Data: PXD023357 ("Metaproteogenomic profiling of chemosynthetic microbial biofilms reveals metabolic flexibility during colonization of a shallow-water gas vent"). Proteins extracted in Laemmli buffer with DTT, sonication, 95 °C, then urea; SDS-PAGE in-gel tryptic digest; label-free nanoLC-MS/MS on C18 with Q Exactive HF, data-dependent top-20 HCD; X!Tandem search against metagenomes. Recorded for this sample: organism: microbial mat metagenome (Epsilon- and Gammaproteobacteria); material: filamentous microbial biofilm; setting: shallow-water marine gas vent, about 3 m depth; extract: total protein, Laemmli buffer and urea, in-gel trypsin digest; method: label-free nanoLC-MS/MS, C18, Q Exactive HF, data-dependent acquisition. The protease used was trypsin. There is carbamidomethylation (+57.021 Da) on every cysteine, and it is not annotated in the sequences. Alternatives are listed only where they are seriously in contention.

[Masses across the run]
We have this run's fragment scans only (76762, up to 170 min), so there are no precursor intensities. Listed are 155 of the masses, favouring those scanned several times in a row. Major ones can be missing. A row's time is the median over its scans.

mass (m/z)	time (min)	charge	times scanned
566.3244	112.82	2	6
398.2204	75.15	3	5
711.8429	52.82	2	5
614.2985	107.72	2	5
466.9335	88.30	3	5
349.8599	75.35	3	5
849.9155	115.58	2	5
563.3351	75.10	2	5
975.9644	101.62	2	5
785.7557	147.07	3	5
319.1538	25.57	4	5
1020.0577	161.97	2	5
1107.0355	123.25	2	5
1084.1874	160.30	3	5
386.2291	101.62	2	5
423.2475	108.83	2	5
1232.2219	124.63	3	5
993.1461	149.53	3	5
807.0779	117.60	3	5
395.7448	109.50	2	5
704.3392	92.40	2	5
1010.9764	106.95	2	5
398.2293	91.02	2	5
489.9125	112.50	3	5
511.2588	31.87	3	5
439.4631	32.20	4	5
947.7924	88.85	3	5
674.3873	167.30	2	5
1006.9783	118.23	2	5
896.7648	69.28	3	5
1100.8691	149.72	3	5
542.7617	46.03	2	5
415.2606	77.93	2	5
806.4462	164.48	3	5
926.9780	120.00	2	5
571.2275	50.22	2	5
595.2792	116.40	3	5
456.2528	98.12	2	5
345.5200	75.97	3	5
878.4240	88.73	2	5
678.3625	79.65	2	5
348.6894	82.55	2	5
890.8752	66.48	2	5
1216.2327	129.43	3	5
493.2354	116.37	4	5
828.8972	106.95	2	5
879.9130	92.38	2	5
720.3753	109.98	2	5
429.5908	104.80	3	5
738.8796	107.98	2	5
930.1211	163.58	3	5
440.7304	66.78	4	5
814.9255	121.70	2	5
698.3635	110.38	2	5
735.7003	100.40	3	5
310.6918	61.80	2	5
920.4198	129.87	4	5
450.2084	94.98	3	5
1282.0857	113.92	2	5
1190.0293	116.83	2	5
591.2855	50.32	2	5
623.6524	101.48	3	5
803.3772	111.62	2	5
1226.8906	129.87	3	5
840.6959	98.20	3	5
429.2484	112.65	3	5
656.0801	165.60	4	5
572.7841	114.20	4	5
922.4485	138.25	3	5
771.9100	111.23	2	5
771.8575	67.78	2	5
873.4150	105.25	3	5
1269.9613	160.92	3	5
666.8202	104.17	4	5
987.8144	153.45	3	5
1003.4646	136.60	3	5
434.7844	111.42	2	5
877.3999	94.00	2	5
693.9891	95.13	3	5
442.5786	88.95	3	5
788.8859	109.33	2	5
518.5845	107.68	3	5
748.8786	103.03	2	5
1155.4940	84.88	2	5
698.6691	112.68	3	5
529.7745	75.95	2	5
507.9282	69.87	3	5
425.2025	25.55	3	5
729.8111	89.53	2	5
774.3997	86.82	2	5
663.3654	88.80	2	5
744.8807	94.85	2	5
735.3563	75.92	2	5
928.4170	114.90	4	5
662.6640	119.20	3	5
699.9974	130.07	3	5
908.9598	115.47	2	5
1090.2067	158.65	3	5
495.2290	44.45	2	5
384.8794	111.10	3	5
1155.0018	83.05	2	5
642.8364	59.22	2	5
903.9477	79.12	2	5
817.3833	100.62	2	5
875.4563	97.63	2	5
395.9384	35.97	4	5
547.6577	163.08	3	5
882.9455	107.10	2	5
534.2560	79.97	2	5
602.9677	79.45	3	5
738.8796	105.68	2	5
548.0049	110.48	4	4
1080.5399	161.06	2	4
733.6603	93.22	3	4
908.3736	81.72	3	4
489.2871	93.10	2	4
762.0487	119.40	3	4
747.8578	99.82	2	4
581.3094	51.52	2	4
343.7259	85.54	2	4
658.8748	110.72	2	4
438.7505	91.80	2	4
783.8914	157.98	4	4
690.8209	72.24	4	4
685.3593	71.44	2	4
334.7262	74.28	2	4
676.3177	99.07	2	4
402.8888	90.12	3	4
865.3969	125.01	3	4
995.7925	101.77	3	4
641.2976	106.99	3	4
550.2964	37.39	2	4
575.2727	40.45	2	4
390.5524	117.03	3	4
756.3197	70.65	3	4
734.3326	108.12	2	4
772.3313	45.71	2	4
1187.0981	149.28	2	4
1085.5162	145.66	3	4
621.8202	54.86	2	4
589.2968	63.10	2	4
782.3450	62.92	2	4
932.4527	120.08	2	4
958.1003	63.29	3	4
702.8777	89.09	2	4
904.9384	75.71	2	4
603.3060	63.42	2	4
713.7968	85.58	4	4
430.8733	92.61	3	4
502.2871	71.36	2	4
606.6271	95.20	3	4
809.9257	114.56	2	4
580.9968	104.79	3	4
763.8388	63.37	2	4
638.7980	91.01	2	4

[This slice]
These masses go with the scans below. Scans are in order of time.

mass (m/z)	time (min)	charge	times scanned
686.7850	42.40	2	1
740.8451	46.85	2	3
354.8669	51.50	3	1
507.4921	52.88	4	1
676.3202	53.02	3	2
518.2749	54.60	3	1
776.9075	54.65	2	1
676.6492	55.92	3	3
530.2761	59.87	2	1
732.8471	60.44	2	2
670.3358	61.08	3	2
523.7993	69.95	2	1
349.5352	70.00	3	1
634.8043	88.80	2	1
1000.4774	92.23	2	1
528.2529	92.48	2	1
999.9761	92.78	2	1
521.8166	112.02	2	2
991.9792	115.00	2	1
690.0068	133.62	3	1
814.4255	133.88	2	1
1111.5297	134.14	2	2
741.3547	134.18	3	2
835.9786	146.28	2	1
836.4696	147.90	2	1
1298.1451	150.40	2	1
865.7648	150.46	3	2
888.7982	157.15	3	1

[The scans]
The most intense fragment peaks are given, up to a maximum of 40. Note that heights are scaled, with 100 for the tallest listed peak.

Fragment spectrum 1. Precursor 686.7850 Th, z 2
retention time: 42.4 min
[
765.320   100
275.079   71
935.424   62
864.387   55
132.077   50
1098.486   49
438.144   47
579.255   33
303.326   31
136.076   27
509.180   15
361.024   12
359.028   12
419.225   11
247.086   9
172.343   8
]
ID: NCYAVGECSNAK
P(correct): 0.99
Fragment ions: 765.320 y7 | 275.079 b2 | 935.424 y9 | 864.387 y8 | 1098.486 y10 | 438.144 b3 | 579.255 y5 | 136.076 imm(Y) | 509.180 b4 | 419.225 y4 | 247.086 a2

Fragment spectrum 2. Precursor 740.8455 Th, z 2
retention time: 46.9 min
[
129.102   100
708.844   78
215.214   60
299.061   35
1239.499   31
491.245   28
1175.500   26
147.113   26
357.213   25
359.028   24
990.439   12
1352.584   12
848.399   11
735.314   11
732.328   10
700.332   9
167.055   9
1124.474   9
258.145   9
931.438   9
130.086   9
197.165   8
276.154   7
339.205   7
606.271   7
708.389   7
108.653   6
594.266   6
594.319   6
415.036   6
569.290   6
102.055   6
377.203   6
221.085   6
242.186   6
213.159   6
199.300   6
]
ID: KLDEM(ox)LEDNTEK
P(correct): 0.99
Fragment ions: 129.102 y1-H2O | 708.844 prec-CH4SO(2+) | 1239.499 y10 | 491.245 y4 | 1175.500 y10-CH4SO | 147.113 y1 | 357.213 b3 | 990.439 b8 | 1352.584 y11 | 848.399 y7 | 735.314 y6 | 732.328 prec-NH3(2+) | 1124.474 y9 | 258.145 y2-H2O | 931.438 y8-CH4SO | 130.086 y1-NH3 | 276.154 y2 | 339.205 b3-H2O | 606.271 y5 | 594.266 b10-H2O(2+) | 569.290 b5-CH4SO | 102.055 imm(E) | 377.203 y3 | 242.186 b2

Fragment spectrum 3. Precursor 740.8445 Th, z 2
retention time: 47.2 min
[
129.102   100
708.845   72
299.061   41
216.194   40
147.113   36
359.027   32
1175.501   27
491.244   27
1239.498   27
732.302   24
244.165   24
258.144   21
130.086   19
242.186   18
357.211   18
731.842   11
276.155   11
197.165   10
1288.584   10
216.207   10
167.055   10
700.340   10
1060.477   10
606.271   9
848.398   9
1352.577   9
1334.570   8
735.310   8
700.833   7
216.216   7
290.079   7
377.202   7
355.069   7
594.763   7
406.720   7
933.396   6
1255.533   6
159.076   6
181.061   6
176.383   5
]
The same precursor as scan 2 and at about the same time. Shared peaks include that scan's y2, y3, y4, y5, y6, y7, y10 and y11.
ID: KLDEM(ox)LEDNTEK
P(correct): 0.99
Fragment ions: 129.102 y1-H2O | 708.845 prec-CH4SO(2+) | 147.113 y1 | 1175.501 y10-CH4SO | 491.244 y4 | 1239.498 y10 | 258.144 y2-H2O | 130.086 y1-NH3 | 242.186 b2 | 357.211 b3 | 731.842 prec-H2O(2+) | 276.155 y2 | 1288.584 y11-CH4SO | 1060.477 y9-CH4SO | 606.271 y5 | 848.398 y7 | 1352.577 y11 | 1334.570 b11 | 735.310 y6 | 377.202 y3 | 594.763 b10-NH3(2+)

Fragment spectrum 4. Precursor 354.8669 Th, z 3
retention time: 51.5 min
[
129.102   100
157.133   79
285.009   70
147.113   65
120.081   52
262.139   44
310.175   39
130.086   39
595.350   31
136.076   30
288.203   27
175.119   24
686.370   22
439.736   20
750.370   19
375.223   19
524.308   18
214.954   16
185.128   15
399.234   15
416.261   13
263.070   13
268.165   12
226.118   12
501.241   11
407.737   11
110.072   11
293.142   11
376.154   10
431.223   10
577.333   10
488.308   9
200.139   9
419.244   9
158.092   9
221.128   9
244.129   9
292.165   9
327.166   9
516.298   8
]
ID: AIKDM(ox)IIDK
P(correct): 0.99
Fragment ions: 129.102 y1-H2O | 157.133 a2 | 147.113 y1 | 262.139 y2 | 130.086 y1-NH3 | 686.370 y6-CH4SO | 439.736 y7(2+) | 750.370 y6 | 375.223 y3 | 185.128 b2 | 407.737 y7-CH4SO(2+) | 376.154 internal DM(ox)I | 431.223 y7-NH3(2+) | 488.308 y4 | 244.129 y2-H2O

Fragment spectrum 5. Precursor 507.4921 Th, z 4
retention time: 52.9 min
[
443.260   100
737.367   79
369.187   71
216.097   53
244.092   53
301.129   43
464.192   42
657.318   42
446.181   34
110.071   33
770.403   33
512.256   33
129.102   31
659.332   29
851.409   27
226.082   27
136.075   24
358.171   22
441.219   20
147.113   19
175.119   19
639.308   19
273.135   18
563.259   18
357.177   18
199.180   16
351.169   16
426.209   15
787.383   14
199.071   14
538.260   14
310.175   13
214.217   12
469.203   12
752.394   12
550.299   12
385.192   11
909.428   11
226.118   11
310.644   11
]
ID: HYYVGGGNNTLNPQAHER
P(correct): 0.99
Fragment ions: 737.367 y6 | 369.187 y6(2+) | 216.097 internal NT | 301.129 b2 | 464.192 b3 | 446.181 b3-H2O | 110.071 imm(H) | 512.256 y4 | 851.409 y7 | 136.075 imm(Y) | 441.219 y3 | 175.119 y1 | 273.135 a2 | 563.259 b4 | 426.209 y7(2+) | 226.118 internal PQ | 310.644 b5(2+)

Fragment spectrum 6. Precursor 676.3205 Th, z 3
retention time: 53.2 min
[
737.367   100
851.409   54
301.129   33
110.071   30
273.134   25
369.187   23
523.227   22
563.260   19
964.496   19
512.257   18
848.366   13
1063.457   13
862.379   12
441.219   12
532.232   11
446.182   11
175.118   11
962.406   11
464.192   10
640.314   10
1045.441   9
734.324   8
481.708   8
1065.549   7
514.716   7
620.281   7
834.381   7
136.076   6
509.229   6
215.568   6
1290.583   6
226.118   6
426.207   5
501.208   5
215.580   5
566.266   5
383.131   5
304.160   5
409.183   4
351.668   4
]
The same neutral mass as scan 5, in a different charge state and at about the same time. The peaks in common include that scan's b4, y1, y3, y4, y6, y6(2+), y7 and y7(2+).
ID: HYYVGGGNNTLNPQAHER
P(correct): 0.99
Fragment ions: 737.367 y6 | 851.409 y7 | 301.129 b2 | 110.071 imm(H) | 273.134 a2 | 369.187 y6(2+) | 523.227 b10-H2O(2+) | 563.260 b4 | 964.496 y8 | 512.257 y4 | 848.366 b8 | 1063.457 b10 | 441.219 y3 | 532.232 b10(2+) | 446.182 b3-H2O | 175.118 y1 | 962.406 b9 | 464.192 b3 | 640.314 y5 | 1045.441 b10-H2O | 734.324 b7 | 481.708 b9(2+) | 1065.549 y9 | 620.281 b5 | 834.381 y7-NH3 | 136.076 imm(Y) | 1290.583 b12 | 226.118 internal PQ | 426.207 y7(2+) | 304.160 y2

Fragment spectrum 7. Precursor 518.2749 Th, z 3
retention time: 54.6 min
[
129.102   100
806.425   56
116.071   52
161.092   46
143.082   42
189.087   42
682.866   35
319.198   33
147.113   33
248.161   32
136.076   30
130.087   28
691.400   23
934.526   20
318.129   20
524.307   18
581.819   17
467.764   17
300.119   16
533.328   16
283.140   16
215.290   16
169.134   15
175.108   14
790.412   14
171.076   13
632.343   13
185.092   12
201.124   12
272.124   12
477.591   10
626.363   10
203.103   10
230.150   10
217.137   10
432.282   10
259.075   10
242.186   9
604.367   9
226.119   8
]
ID: STTTDLKDSATIATK
P(correct): 0.99
Fragment ions: 129.102 y1-H2O | 806.425 y8 | 116.071 y2-NH3(2+) | 161.092 a2 | 189.087 b2 | 682.866 y13(2+) | 319.198 y3 | 147.113 y1 | 248.161 y2 | 130.087 y1-NH3 | 691.400 y7 | 934.526 y9 | 318.129 internal TTD | 524.307 y10(2+) | 581.819 y11(2+) | 467.764 y9(2+) | 300.119 internal TTD-H2O | 533.328 y5 | 175.108 internal TT-CO | 171.076 b2-H2O | 632.343 y12(2+) | 185.092 internal TT-H2O | 272.124 b3-H2O | 203.103 internal TT | 230.150 y2-H2O | 432.282 y4 | 242.186 internal LK | 604.367 y6

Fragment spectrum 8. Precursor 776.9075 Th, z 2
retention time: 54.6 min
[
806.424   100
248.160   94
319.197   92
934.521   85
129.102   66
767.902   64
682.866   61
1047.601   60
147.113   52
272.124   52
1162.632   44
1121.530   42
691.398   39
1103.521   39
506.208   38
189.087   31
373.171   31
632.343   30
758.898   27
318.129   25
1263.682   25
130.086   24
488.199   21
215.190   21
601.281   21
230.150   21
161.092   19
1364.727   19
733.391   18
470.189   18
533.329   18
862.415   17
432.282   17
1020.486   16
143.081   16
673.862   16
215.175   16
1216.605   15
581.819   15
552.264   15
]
Same neutral mass as scan 7, at another charge and at about the same time. Shared peaks include scan 7's y4, y5, y7, y8, y9, y11(2+), y12(2+) and y13(2+).
ID: STTTDLKDSATIATK
P(correct): 0.99
Fragment ions: 806.424 y8 | 248.160 y2 | 319.197 y3 | 934.521 y9 | 129.102 y1-H2O | 767.902 prec-H2O(2+) | 682.866 y13(2+) | 1047.601 y10 | 147.113 y1 | 272.124 b3-H2O | 1162.632 y11 | 1121.530 b11 | 691.398 y7 | 1103.521 b11-H2O | 506.208 b5 | 189.087 b2 | 373.171 b4-H2O | 632.343 y12(2+) | 318.129 internal TTD | 1263.682 y12 | 130.086 y1-NH3 | 488.199 b5-H2O | 601.281 b6-H2O | 230.150 y2-H2O | 161.092 a2 | 1364.727 y13 | 733.391 y14(2+) | 533.329 y5 | 862.415 b8 | 432.282 y4 | 1020.486 b10 | 673.862 y13-H2O(2+) | 1216.605 b12-H2O | 581.819 y11(2+) | 552.264 b11-H2O(2+)

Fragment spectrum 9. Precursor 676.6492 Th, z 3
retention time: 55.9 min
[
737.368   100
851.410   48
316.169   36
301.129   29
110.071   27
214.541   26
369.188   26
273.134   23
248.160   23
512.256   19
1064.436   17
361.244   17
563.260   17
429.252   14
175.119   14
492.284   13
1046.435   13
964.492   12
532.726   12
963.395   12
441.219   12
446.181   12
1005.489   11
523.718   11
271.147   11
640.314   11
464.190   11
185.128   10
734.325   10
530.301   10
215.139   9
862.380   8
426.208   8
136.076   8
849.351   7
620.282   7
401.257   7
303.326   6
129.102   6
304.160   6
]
Compared with scan 6, the neutral mass is about 0.99 Da heavier. Recurring here: that scan's y3, y4, y5, y6, y6(2+), y7, y7(2+) and y8. Moved by the same mass, divided by the ion's charge: scan 6's b8 to 849.351, b9 to 963.395, b10 to 1064.436, b10(2+) to 532.726.
ID: HYYVGGGN(deam)NTLNPQAHER
P(correct): 0.95
Fragment ions: 737.368 y6 | 851.410 y7 | 301.129 b2 | 110.071 imm(H) | 369.188 y6(2+) | 273.134 a2 | 512.256 y4 | 1064.436 b10 | 563.260 b4 | 175.119 y1 | 1046.435 b10-H2O | 964.492 y8 | 532.726 b10(2+) | 963.395 b9 | 441.219 y3 | 446.181 b3-H2O | 523.718 b10-H2O(2+) | 640.314 y5 | 464.190 b3 | 734.325 b7 | 215.139 internal TL | 426.208 y7(2+) | 136.076 imm(Y) | 849.351 b8 | 620.282 b5 | 304.160 y2

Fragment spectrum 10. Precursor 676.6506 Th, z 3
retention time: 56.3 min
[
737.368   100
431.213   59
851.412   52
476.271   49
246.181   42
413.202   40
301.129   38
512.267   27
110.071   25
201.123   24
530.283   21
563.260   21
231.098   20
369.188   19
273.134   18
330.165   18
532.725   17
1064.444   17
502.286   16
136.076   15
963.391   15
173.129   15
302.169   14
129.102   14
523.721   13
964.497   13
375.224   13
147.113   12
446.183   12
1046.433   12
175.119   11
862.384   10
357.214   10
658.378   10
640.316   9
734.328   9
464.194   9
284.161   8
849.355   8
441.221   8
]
Same precursor as scan 9 and at about the same time. Shared peaks include scan 9's b10(2+), y1, y3, y5, y6, y6(2+), y7 and y8.
ID: HYYVGGGN(deam)NTLNPQAHER
P(correct): 0.90
Competing matches: HYYVGGGNN(deam)TLNPQAHER, 0.05
The peaks do not settle the modification site.
Fragment ions (best match): 737.368 y6 | 851.412 y7 | 301.129 b2 | 110.071 imm(H) | 563.260 b4 | 369.188 y6(2+) | 273.134 a2 | 532.725 b10(2+) | 1064.444 b10 | 136.076 imm(Y) | 963.391 b9 | 523.721 b10-H2O(2+) | 964.497 y8 | 446.183 b3-H2O | 1046.433 b10-H2O | 175.119 y1 | 640.316 y5 | 734.328 b7 | 464.194 b3 | 849.355 b8 | 441.221 y3

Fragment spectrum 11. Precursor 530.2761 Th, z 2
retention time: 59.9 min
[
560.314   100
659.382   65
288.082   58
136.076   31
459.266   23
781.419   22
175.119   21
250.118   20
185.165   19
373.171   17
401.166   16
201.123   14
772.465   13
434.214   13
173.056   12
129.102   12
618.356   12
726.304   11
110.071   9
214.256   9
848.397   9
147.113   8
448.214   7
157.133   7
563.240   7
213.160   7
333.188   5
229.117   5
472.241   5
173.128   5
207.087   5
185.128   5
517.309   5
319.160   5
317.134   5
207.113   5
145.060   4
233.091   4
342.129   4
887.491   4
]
ID: N(deam)GDIVTGQVR
P(correct): 0.98
Fragment ions: 560.314 y5 | 659.382 y6 | 288.082 b3 | 459.266 y4 | 175.119 y1 | 185.165 internal IV-CO | 373.171 a4 | 401.166 b4 | 201.123 internal VT | 772.465 y7 | 173.056 b2 | 213.160 internal IV | 229.117 internal DI | 173.128 internal VT-CO | 145.060 a2 | 887.491 y8

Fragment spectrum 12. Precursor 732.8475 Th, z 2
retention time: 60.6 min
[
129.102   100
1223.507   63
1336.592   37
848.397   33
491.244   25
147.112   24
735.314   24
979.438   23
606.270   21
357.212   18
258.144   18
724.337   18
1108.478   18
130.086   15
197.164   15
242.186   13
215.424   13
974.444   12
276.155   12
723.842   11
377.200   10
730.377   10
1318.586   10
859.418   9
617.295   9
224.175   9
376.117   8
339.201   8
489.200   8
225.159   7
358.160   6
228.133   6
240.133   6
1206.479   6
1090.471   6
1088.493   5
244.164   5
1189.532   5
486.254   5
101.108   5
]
Compared with scan 3, the neutral mass is about 15.99 Da lighter. The peaks in common include that scan's b3, y1, y2, y3, y4, y5, y6 and y7. Moved by the same mass: that scan's b11 to 1318.586, y10 to 1223.507, y11 to 1336.592.
ID: KLDEMLEDNTEK
P(correct): 0.99
Fragment ions: 129.102 y1-H2O | 1223.507 y10 | 1336.592 y11 | 848.397 y7 | 491.244 y4 | 147.112 y1 | 735.314 y6 | 979.438 y8 | 606.270 y5 | 357.212 b3 | 258.144 y2-H2O | 724.337 prec-NH3(2+) | 1108.478 y9 | 130.086 y1-NH3 | 242.186 b2 | 974.444 b8 | 276.155 y2 | 723.842 prec-H2O(2+) | 377.200 y3 | 730.377 b6 | 1318.586 b11 | 859.418 b7 | 617.295 b5 | 224.175 b2-H2O | 376.117 internal DEM | 339.201 b3-H2O | 489.200 internal LDEM | 225.159 b2-NH3 | 358.160 internal LDE | 1206.479 y10-NH3 | 1090.471 y9-H2O | 1088.493 b9 | 1189.532 b10 | 486.254 b4 | 101.108 a1

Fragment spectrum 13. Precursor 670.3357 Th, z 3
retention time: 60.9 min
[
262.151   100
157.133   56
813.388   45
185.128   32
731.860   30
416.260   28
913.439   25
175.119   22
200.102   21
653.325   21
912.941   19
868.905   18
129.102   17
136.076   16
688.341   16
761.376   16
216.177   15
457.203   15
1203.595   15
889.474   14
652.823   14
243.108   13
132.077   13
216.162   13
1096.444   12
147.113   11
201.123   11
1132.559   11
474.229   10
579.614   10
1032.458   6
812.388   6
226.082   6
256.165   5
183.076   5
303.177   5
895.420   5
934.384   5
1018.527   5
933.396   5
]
ID: AIAQYSATANEKTEDIGAR
P(correct): 0.99
Fragment ions: 157.133 a2 | 813.388 y15(2+) | 185.128 b2 | 731.860 y14(2+) | 416.260 y4 | 913.439 y17(2+) M+1 | 175.119 y1 | 200.102 internal AQ | 653.325 y12(2+) M+1 | 912.941 y17(2+) | 868.905 y16-NH3(2+) | 136.076 imm(Y) | 688.341 y13(2+) | 761.376 y7 | 1203.595 y11 | 889.474 y8 | 652.823 y12(2+) | 1132.559 y10 | 256.165 b3 | 303.177 y3

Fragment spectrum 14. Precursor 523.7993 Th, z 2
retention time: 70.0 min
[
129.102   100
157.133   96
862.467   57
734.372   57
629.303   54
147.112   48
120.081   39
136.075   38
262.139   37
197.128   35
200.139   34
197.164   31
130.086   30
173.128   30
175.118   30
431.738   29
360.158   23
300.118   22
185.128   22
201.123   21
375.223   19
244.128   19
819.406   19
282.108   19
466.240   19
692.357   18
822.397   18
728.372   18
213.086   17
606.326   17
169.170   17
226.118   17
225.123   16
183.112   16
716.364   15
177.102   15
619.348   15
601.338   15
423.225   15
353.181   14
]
Against scan 4, this peptide measures about 15.99 Da lighter. The peaks in common include that scan's b2, y1, y2 and y3. Moved by the same mass, divided by the ion's charge: that scan's y6 to 734.372, y7(2+) to 431.738.
ID: AIKDMIIDK
P(correct): 0.99
Fragment ions: 129.102 y1-H2O | 157.133 a2 | 862.467 y7 | 734.372 y6 | 147.112 y1 | 262.139 y2 | 130.086 y1-NH3 | 431.738 y7(2+) | 360.158 internal DMI | 185.128 b2 | 375.223 y3 | 244.128 y2-H2O | 716.364 y6-H2O | 619.348 y5 | 601.338 y5-H2O | 423.225 y7-NH3(2+)

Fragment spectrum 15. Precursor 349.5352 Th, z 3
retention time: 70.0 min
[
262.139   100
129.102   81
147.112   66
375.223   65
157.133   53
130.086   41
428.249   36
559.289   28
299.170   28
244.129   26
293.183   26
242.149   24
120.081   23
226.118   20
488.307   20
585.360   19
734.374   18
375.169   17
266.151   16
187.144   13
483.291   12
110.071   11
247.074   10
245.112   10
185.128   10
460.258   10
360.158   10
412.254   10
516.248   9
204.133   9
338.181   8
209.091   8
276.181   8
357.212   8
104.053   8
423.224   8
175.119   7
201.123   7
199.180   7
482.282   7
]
The same neutral mass as scan 14, at another charge and at about the same time. Recurring here: scan 14's b2, y1, y2, y3 and y6.
ID: AIKDMIIDK
P(correct): 0.99
Fragment ions: 262.139 y2 | 129.102 y1-H2O | 147.112 y1 | 375.223 y3 | 157.133 a2 | 130.086 y1-NH3 | 428.249 b4 | 559.289 b5 | 244.129 y2-H2O | 488.307 y4 | 734.374 y6 | 375.169 internal KDM | 247.074 internal DM | 245.112 y2-NH3 | 185.128 b2 | 360.158 internal DMI | 357.212 y3-H2O | 104.053 imm(M) | 423.224 y7-NH3(2+)

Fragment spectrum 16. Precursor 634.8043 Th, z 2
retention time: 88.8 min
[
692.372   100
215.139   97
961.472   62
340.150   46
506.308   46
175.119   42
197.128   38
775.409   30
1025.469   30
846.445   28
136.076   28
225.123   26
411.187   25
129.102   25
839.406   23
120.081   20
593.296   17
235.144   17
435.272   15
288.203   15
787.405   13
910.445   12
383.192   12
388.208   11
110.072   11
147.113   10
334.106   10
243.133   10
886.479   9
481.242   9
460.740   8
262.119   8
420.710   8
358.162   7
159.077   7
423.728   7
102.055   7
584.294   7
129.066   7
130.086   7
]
ID: EIDAM(ox)GEAFIR with an M+1 precursor
P(correct): 0.99
Fragment ions: 692.372 y6 | 215.139 a2 | 961.472 y9-CH4SO | 340.150 b3-H2O | 506.308 y4 | 175.119 y1 | 775.409 y7-CH4SO | 1025.469 y9 | 846.445 y8-CH4SO | 225.123 b2-H2O | 411.187 b4-H2O | 839.406 y7 | 120.081 imm(F) | 435.272 y3 | 288.203 y2 | 910.445 y8 | 334.106 internal DAM(ox) | 243.133 b2 | 358.162 b3 | 102.055 a1

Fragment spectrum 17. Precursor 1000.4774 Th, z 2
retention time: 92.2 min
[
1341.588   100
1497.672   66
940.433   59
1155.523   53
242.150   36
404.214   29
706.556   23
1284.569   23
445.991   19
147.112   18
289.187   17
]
ID: GLALM(ox)GVGESTGNSAAYDAAK with an M+1 precursor
P(correct): 0.90
Fragment ions: 1341.588 y14 | 1497.672 y16 | 1155.523 y12 | 242.150 b3 | 404.214 y4 | 1284.569 y13 | 147.112 y1 | 289.187 y3

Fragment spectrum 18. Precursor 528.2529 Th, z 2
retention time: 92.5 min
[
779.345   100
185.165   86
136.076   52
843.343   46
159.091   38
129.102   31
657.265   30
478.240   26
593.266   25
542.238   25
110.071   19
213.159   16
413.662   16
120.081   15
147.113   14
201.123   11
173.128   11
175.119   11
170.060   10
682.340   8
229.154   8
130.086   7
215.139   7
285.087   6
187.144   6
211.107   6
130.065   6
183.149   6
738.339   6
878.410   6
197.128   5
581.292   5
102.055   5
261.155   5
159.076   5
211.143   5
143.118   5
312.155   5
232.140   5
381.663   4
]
ID: LVWDYM(ox)GR
P(correct): 0.99
Fragment ions: 779.345 y6-CH4SO | 185.165 a2 | 136.076 imm(Y) | 843.343 y6 | 159.091 imm(W) | 657.265 y5 | 478.240 y4-CH4SO | 593.266 y5-CH4SO | 542.238 y4 | 213.159 b2 | 413.662 y6-NH3(2+) | 175.119 y1 | 878.410 y7-CH4SO | 232.140 y2

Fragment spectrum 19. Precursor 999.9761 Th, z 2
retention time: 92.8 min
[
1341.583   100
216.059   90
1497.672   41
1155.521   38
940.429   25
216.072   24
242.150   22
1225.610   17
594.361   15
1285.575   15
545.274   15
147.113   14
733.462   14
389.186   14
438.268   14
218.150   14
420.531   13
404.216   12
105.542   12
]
ID: GLALM(ox)GVGESTGNSAAYDAAK
P(correct): 0.90
Fragment ions: 1341.583 y14 | 1497.672 y16 | 1155.521 y12 | 242.150 b3 | 594.361 b7-CH4SO | 147.113 y1 | 389.186 internal ALM(ox)G | 438.268 b5-CH4SO | 218.150 y2 | 404.216 y4

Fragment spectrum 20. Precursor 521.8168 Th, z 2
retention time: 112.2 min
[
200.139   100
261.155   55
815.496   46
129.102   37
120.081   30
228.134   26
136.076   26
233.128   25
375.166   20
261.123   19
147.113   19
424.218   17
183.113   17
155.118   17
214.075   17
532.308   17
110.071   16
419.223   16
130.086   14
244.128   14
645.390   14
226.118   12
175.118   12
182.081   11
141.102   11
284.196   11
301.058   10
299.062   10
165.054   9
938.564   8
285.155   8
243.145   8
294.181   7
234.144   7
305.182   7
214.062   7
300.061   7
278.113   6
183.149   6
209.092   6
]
ID: NIGLILNASK
P(correct): 0.99
Fragment ions: 200.139 a2 | 815.496 y8 | 129.102 y1-H2O | 228.134 b2 | 147.113 y1 | 532.308 y5 | 419.223 y4 | 130.086 y1-NH3 | 645.390 y6 | 284.196 internal IGL | 285.155 b3 | 234.144 y2 | 305.182 y3

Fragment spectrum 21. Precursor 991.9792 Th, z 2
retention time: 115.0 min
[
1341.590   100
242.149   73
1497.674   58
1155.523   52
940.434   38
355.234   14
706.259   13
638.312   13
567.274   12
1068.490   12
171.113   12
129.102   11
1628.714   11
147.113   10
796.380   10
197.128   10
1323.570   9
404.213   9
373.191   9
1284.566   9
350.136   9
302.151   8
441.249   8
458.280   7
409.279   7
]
Relative to scan 19, this peptide measures about 15.99 Da lighter. Shared peaks include that scan's b3, y1, y4, y12, y14 and y16.
ID: GLALMGVGESTGNSAAYDAAK
P(correct): 0.99
Fragment ions: 1341.590 y14 | 242.149 b3 | 1497.674 y16 | 1155.523 y12 | 355.234 b4 | 638.312 y6 | 567.274 y5 | 1068.490 y11 | 171.113 b2 | 129.102 y1-H2O | 1628.714 y17 | 147.113 y1 | 796.380 y8 | 1323.570 y14-H2O | 404.213 y4 | 373.191 internal ALMG | 1284.566 y13 | 350.136 internal AYD | 302.151 internal LMG

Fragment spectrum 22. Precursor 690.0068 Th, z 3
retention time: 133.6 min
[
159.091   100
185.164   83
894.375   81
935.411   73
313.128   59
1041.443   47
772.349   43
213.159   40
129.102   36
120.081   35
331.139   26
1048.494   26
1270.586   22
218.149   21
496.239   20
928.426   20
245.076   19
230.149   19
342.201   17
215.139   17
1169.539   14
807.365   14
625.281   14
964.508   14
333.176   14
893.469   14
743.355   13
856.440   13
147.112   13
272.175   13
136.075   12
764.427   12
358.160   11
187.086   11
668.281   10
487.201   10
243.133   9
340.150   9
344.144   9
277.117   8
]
ID: VIEIDEVTKFPECFEGR
P(correct): 0.99
Fragment ions: 185.164 a2 | 894.375 y7 | 1041.443 y8 | 213.159 b2 | 120.081 imm(F) | 1270.586 y10 | 928.426 y15(2+) | 342.201 b3 | 1169.539 y9 | 807.365 y13(2+) | 358.160 internal EID | 668.281 y5 | 487.201 internal EIDE | 340.150 internal EID-H2O | 344.144 internal DEV

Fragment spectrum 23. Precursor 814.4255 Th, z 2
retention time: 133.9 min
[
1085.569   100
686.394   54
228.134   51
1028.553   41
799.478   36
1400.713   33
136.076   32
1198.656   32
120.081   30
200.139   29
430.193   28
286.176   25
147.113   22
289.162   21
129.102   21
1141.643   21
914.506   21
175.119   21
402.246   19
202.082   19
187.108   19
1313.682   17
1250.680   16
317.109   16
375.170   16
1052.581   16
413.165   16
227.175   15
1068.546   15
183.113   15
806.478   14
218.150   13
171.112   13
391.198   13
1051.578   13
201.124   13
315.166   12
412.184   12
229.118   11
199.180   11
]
ID: INSDLGNDLGNLLNR
P(correct): 0.99
Fragment ions: 1085.569 y10 | 686.394 y6 | 228.134 b2 | 1028.553 y9 | 799.478 y7 | 1400.713 y13 | 1198.656 y11 | 200.139 a2 | 430.193 b4 | 289.162 y2 | 914.506 y8 | 175.119 y1 | 402.246 y3 | 202.082 internal NS | 1313.682 y12 | 317.109 internal NSD | 413.165 b4-NH3 | 227.175 internal LL | 1068.546 y10-NH3 | 171.112 internal LG | 201.124 internal DL-CO | 315.166 b3 | 412.184 b4-H2O | 229.118 internal DL | 199.180 internal LL-CO

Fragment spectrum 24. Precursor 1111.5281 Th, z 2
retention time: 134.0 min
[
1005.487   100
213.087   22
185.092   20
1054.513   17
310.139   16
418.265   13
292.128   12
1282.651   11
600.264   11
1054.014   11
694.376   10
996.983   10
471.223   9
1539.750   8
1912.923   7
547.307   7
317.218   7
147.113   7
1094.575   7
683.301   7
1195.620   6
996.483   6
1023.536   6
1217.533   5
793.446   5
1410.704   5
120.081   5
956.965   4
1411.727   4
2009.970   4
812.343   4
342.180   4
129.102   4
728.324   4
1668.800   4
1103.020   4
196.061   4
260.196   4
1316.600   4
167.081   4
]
ID: DPPAFEDQ(-nh3)STKTEVFETGIK
P(correct): 0.65
Fragment ions: 1005.487 y18(2+) | 213.087 b2 | 185.092 a2 | 1054.513 y19(2+) M+1 | 310.139 b3 | 418.265 y4 | 292.128 b3-H2O | 600.264 b11(2+) | 1054.014 y19(2+) | 694.376 y6 | 996.983 y18-NH3(2+) | 1912.923 y17 | 547.307 y5 | 317.218 y3 | 147.113 y1 | 996.483 y18-H2O(2+) | 1023.536 y9 | 793.446 y7 | 120.081 imm(F) | 956.965 y17(2+) | 2009.970 y18 | 129.102 y1-H2O | 1103.020 prec-NH3(2+) | 260.196 y2

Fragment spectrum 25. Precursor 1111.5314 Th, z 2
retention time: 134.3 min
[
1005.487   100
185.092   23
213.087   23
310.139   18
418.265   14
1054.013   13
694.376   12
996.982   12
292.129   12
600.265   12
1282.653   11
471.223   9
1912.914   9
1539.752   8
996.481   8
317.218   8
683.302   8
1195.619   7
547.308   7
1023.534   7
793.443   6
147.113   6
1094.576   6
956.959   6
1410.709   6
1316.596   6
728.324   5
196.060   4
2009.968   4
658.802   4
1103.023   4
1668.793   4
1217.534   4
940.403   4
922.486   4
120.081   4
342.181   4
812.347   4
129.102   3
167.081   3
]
ID: DPPAFEDQ(-nh3)STKTEVFETGIK
P(correct): 0.65
Fragment ions: 1005.487 y18(2+) | 185.092 a2 | 213.087 b2 | 310.139 b3 | 418.265 y4 | 1054.013 y19(2+) | 694.376 y6 | 996.982 y18-NH3(2+) | 292.129 b3-H2O | 600.265 b11(2+) | 1912.914 y17 | 996.481 y18-H2O(2+) | 317.218 y3 | 547.308 y5 | 1023.534 y9 | 793.443 y7 | 147.113 y1 | 956.959 y17(2+) | 2009.968 y18 | 1103.023 prec-NH3(2+) | 922.486 y8 | 120.081 imm(F) | 129.102 y1-H2O

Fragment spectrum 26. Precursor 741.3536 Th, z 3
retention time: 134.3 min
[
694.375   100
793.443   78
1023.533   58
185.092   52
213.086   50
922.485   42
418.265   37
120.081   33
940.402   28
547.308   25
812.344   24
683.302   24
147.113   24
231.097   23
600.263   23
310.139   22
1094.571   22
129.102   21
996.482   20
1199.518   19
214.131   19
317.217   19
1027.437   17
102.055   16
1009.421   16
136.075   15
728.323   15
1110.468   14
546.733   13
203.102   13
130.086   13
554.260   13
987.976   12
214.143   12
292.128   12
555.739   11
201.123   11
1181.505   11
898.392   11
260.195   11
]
ID: no peptide assigned

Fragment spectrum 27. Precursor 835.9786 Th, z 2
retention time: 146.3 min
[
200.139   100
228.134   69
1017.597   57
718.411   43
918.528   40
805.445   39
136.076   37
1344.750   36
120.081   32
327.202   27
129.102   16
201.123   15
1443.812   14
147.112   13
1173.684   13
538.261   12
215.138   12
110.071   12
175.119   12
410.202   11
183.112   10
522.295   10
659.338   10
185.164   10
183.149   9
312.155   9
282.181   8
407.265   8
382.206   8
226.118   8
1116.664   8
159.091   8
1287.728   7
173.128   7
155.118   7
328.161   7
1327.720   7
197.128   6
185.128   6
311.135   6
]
ID: NIVGNGVVLSPVDFIK
P(correct): 0.99
Fragment ions: 200.139 a2 | 228.134 b2 | 1017.597 y9 | 718.411 y6 | 918.528 y8 | 805.445 y7 | 1344.750 y13 | 120.081 imm(F) | 327.202 b3 | 129.102 y1-H2O | 201.123 internal LS | 1443.812 y14 | 147.112 y1 | 1173.684 y11 | 538.261 b6-NH3 | 183.112 internal LS-H2O | 522.295 y4 | 312.155 internal PVD | 407.265 y3 | 1116.664 y10 | 1287.728 y12 | 173.128 internal LS-CO | 328.161 internal VGNG | 1327.720 y13-NH3 | 197.128 internal PV

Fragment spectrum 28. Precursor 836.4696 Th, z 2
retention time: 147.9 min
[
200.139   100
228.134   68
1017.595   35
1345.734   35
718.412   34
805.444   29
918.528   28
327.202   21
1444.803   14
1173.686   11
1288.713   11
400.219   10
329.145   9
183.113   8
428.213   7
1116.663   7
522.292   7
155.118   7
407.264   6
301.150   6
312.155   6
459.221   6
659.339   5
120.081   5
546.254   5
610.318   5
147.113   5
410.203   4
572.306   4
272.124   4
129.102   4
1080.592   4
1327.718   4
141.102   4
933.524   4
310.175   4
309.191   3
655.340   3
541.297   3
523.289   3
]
Relative to scan 27, this peptide measures about 0.98 Da heavier. The peaks in common include that scan's y3, y4, y6, y7, y8, y9, y10 and y11. Moved by the same mass: scan 27's y12 to 1288.713, y13 to 1345.734, y14 to 1444.803.
ID: NIVGN(deam)GVVLSPVDFIK
P(correct): 0.99
Fragment ions: 200.139 a2 | 228.134 b2 | 1017.595 y9 | 1345.734 y13 | 718.412 y6 | 805.444 y7 | 918.528 y8 | 327.202 b3 | 1444.803 y14 | 1173.686 y11 | 1288.713 y12 | 329.145 internal VGN(deam)G | 1116.663 y10 | 522.292 y4 | 407.264 y3 | 312.155 internal PVD | 459.221 internal PVDF | 120.081 imm(F) | 147.113 y1 | 572.306 internal PVDFI | 272.124 internal VGN(deam) | 129.102 y1-H2O | 1327.718 y13-H2O | 310.175 b3-NH3 | 309.191 b3-H2O | 655.340 b7

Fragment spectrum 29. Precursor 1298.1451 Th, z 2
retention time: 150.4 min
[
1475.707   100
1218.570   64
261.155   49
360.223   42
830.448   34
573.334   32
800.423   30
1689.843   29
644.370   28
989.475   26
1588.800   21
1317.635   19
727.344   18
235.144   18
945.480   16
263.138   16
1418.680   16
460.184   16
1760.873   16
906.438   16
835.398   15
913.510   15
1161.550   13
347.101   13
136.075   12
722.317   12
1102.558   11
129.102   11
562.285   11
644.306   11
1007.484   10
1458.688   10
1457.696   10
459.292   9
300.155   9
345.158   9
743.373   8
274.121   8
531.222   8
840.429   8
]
ID: YVLGECLATIGTVGSEDWANVVGGK
P(correct): 0.99
Fragment ions: 1475.707 y15 | 1218.570 y12 | 261.155 y3 | 360.223 y4 | 830.448 y8 | 573.334 y6 | 1689.843 y17 | 644.370 y7 | 989.475 b9-H2O | 1588.800 y16 | 1317.635 y13 | 235.144 a2 | 945.480 y9 | 263.138 b2 | 1418.680 y14 | 460.184 internal LGEC | 1760.873 y18 | 906.438 b8 | 835.398 b7 | 1161.550 y11 | 347.101 internal GEC | 136.075 imm(Y) | 722.317 b6 | 1102.558 b10-H2O | 129.102 y1-H2O | 562.285 b5 | 1007.484 b9 | 1458.688 y15-NH3 | 1457.696 y15-H2O | 459.292 y5 | 300.155 internal LGE | 345.158 internal CLA | 274.121 internal CL

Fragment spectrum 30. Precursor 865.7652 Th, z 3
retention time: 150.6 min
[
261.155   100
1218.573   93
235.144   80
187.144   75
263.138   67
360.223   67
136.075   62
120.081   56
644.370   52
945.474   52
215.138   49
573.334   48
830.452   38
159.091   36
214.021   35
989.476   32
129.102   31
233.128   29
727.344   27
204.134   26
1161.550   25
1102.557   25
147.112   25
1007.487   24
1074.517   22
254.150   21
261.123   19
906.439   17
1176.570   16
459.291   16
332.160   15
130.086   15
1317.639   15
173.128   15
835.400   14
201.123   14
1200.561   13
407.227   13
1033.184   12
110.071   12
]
The same neutral mass as scan 29, at another charge and at about the same time. Shared peaks include scan 29's y5, y6, y7, y8, y9, y11, y12 and y13.
ID: YVLGECLATIGTVGSEDWANVVGGK
P(correct): 0.99
Fragment ions: 261.155 y3 | 1218.573 y12 | 235.144 a2 | 187.144 internal TI-CO | 263.138 b2 | 360.223 y4 | 136.075 imm(Y) | 644.370 y7 | 945.474 y9 | 215.138 internal TI | 573.334 y6 | 830.452 y8 | 159.091 imm(W) | 989.476 b9-H2O | 129.102 y1-H2O | 204.134 y2 | 1161.550 y11 | 1102.557 b10-H2O | 147.112 y1 | 1007.487 b9 | 1074.517 y10 | 906.439 b8 | 459.291 y5 | 130.086 y1-NH3 | 1317.639 y13 | 173.128 internal TV-CO | 835.400 b7 | 201.123 internal TV | 1200.561 y12-H2O

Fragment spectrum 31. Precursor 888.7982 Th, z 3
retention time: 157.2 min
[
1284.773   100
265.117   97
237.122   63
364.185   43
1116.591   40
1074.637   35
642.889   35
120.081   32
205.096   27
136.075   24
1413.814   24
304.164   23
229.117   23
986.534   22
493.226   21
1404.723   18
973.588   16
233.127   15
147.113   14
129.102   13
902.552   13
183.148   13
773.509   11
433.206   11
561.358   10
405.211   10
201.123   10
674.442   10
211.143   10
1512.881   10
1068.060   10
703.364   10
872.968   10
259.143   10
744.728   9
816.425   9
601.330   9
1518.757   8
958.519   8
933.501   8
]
ID: FGVEPYGGLLLNPWFDRDLSLAGK
P(correct): 0.90
Fragment ions: 1116.591 y20(2+) | 120.081 imm(F) | 205.096 b2 | 136.075 imm(Y) | 304.164 b3 | 986.534 y18(2+) | 1404.723 y12 | 147.113 y1 | 129.102 y1-H2O | 433.206 b4 | 405.211 a4 | 1068.060 y19(2+) | 872.968 y15(2+) | 816.425 y14(2+) | 601.330 internal PYGGLL | 1518.757 y13

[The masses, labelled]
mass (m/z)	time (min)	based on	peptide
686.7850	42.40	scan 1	NCYAVGECSNAK
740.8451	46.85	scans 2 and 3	KLDEM(ox)LEDNTEK
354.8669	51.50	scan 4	AIKDM(ox)IIDK
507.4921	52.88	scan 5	HYYVGGGNNTLNPQAHER
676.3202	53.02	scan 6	HYYVGGGNNTLNPQAHER
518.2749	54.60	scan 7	STTTDLKDSATIATK
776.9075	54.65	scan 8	STTTDLKDSATIATK
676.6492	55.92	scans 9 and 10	HYYVGGGN(deam)NTLNPQAHER
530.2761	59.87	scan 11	N(deam)GDIVTGQVR
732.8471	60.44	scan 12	KLDEMLEDNTEK
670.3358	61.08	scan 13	AIAQYSATANEKTEDIGAR
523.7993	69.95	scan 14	AIKDMIIDK
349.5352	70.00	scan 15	AIKDMIIDK
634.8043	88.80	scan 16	EIDAM(ox)GEAFIR with an M+1 precursor
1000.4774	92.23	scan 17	GLALM(ox)GVGESTGNSAAYDAAK with an M+1 precursor
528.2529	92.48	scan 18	LVWDYM(ox)GR
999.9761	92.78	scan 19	GLALM(ox)GVGESTGNSAAYDAAK
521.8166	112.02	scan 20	NIGLILNASK
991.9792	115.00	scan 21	GLALMGVGESTGNSAAYDAAK
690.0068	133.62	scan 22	VIEIDEVTKFPECFEGR
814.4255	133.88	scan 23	INSDLGNDLGNLLNR
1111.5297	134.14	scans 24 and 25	DPPAFEDQ(-nh3)STKTEVFETGIK (uncertain)
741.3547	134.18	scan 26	unknown
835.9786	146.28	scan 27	NIVGNGVVLSPVDFIK
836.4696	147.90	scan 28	NIVGN(deam)GVVLSPVDFIK
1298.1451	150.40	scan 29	YVLGECLATIGTVGSEDWANVVGGK
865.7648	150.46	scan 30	YVLGECLATIGTVGSEDWANVVGGK
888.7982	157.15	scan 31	FGVEPYGGLLLNPWFDRDLSLAGK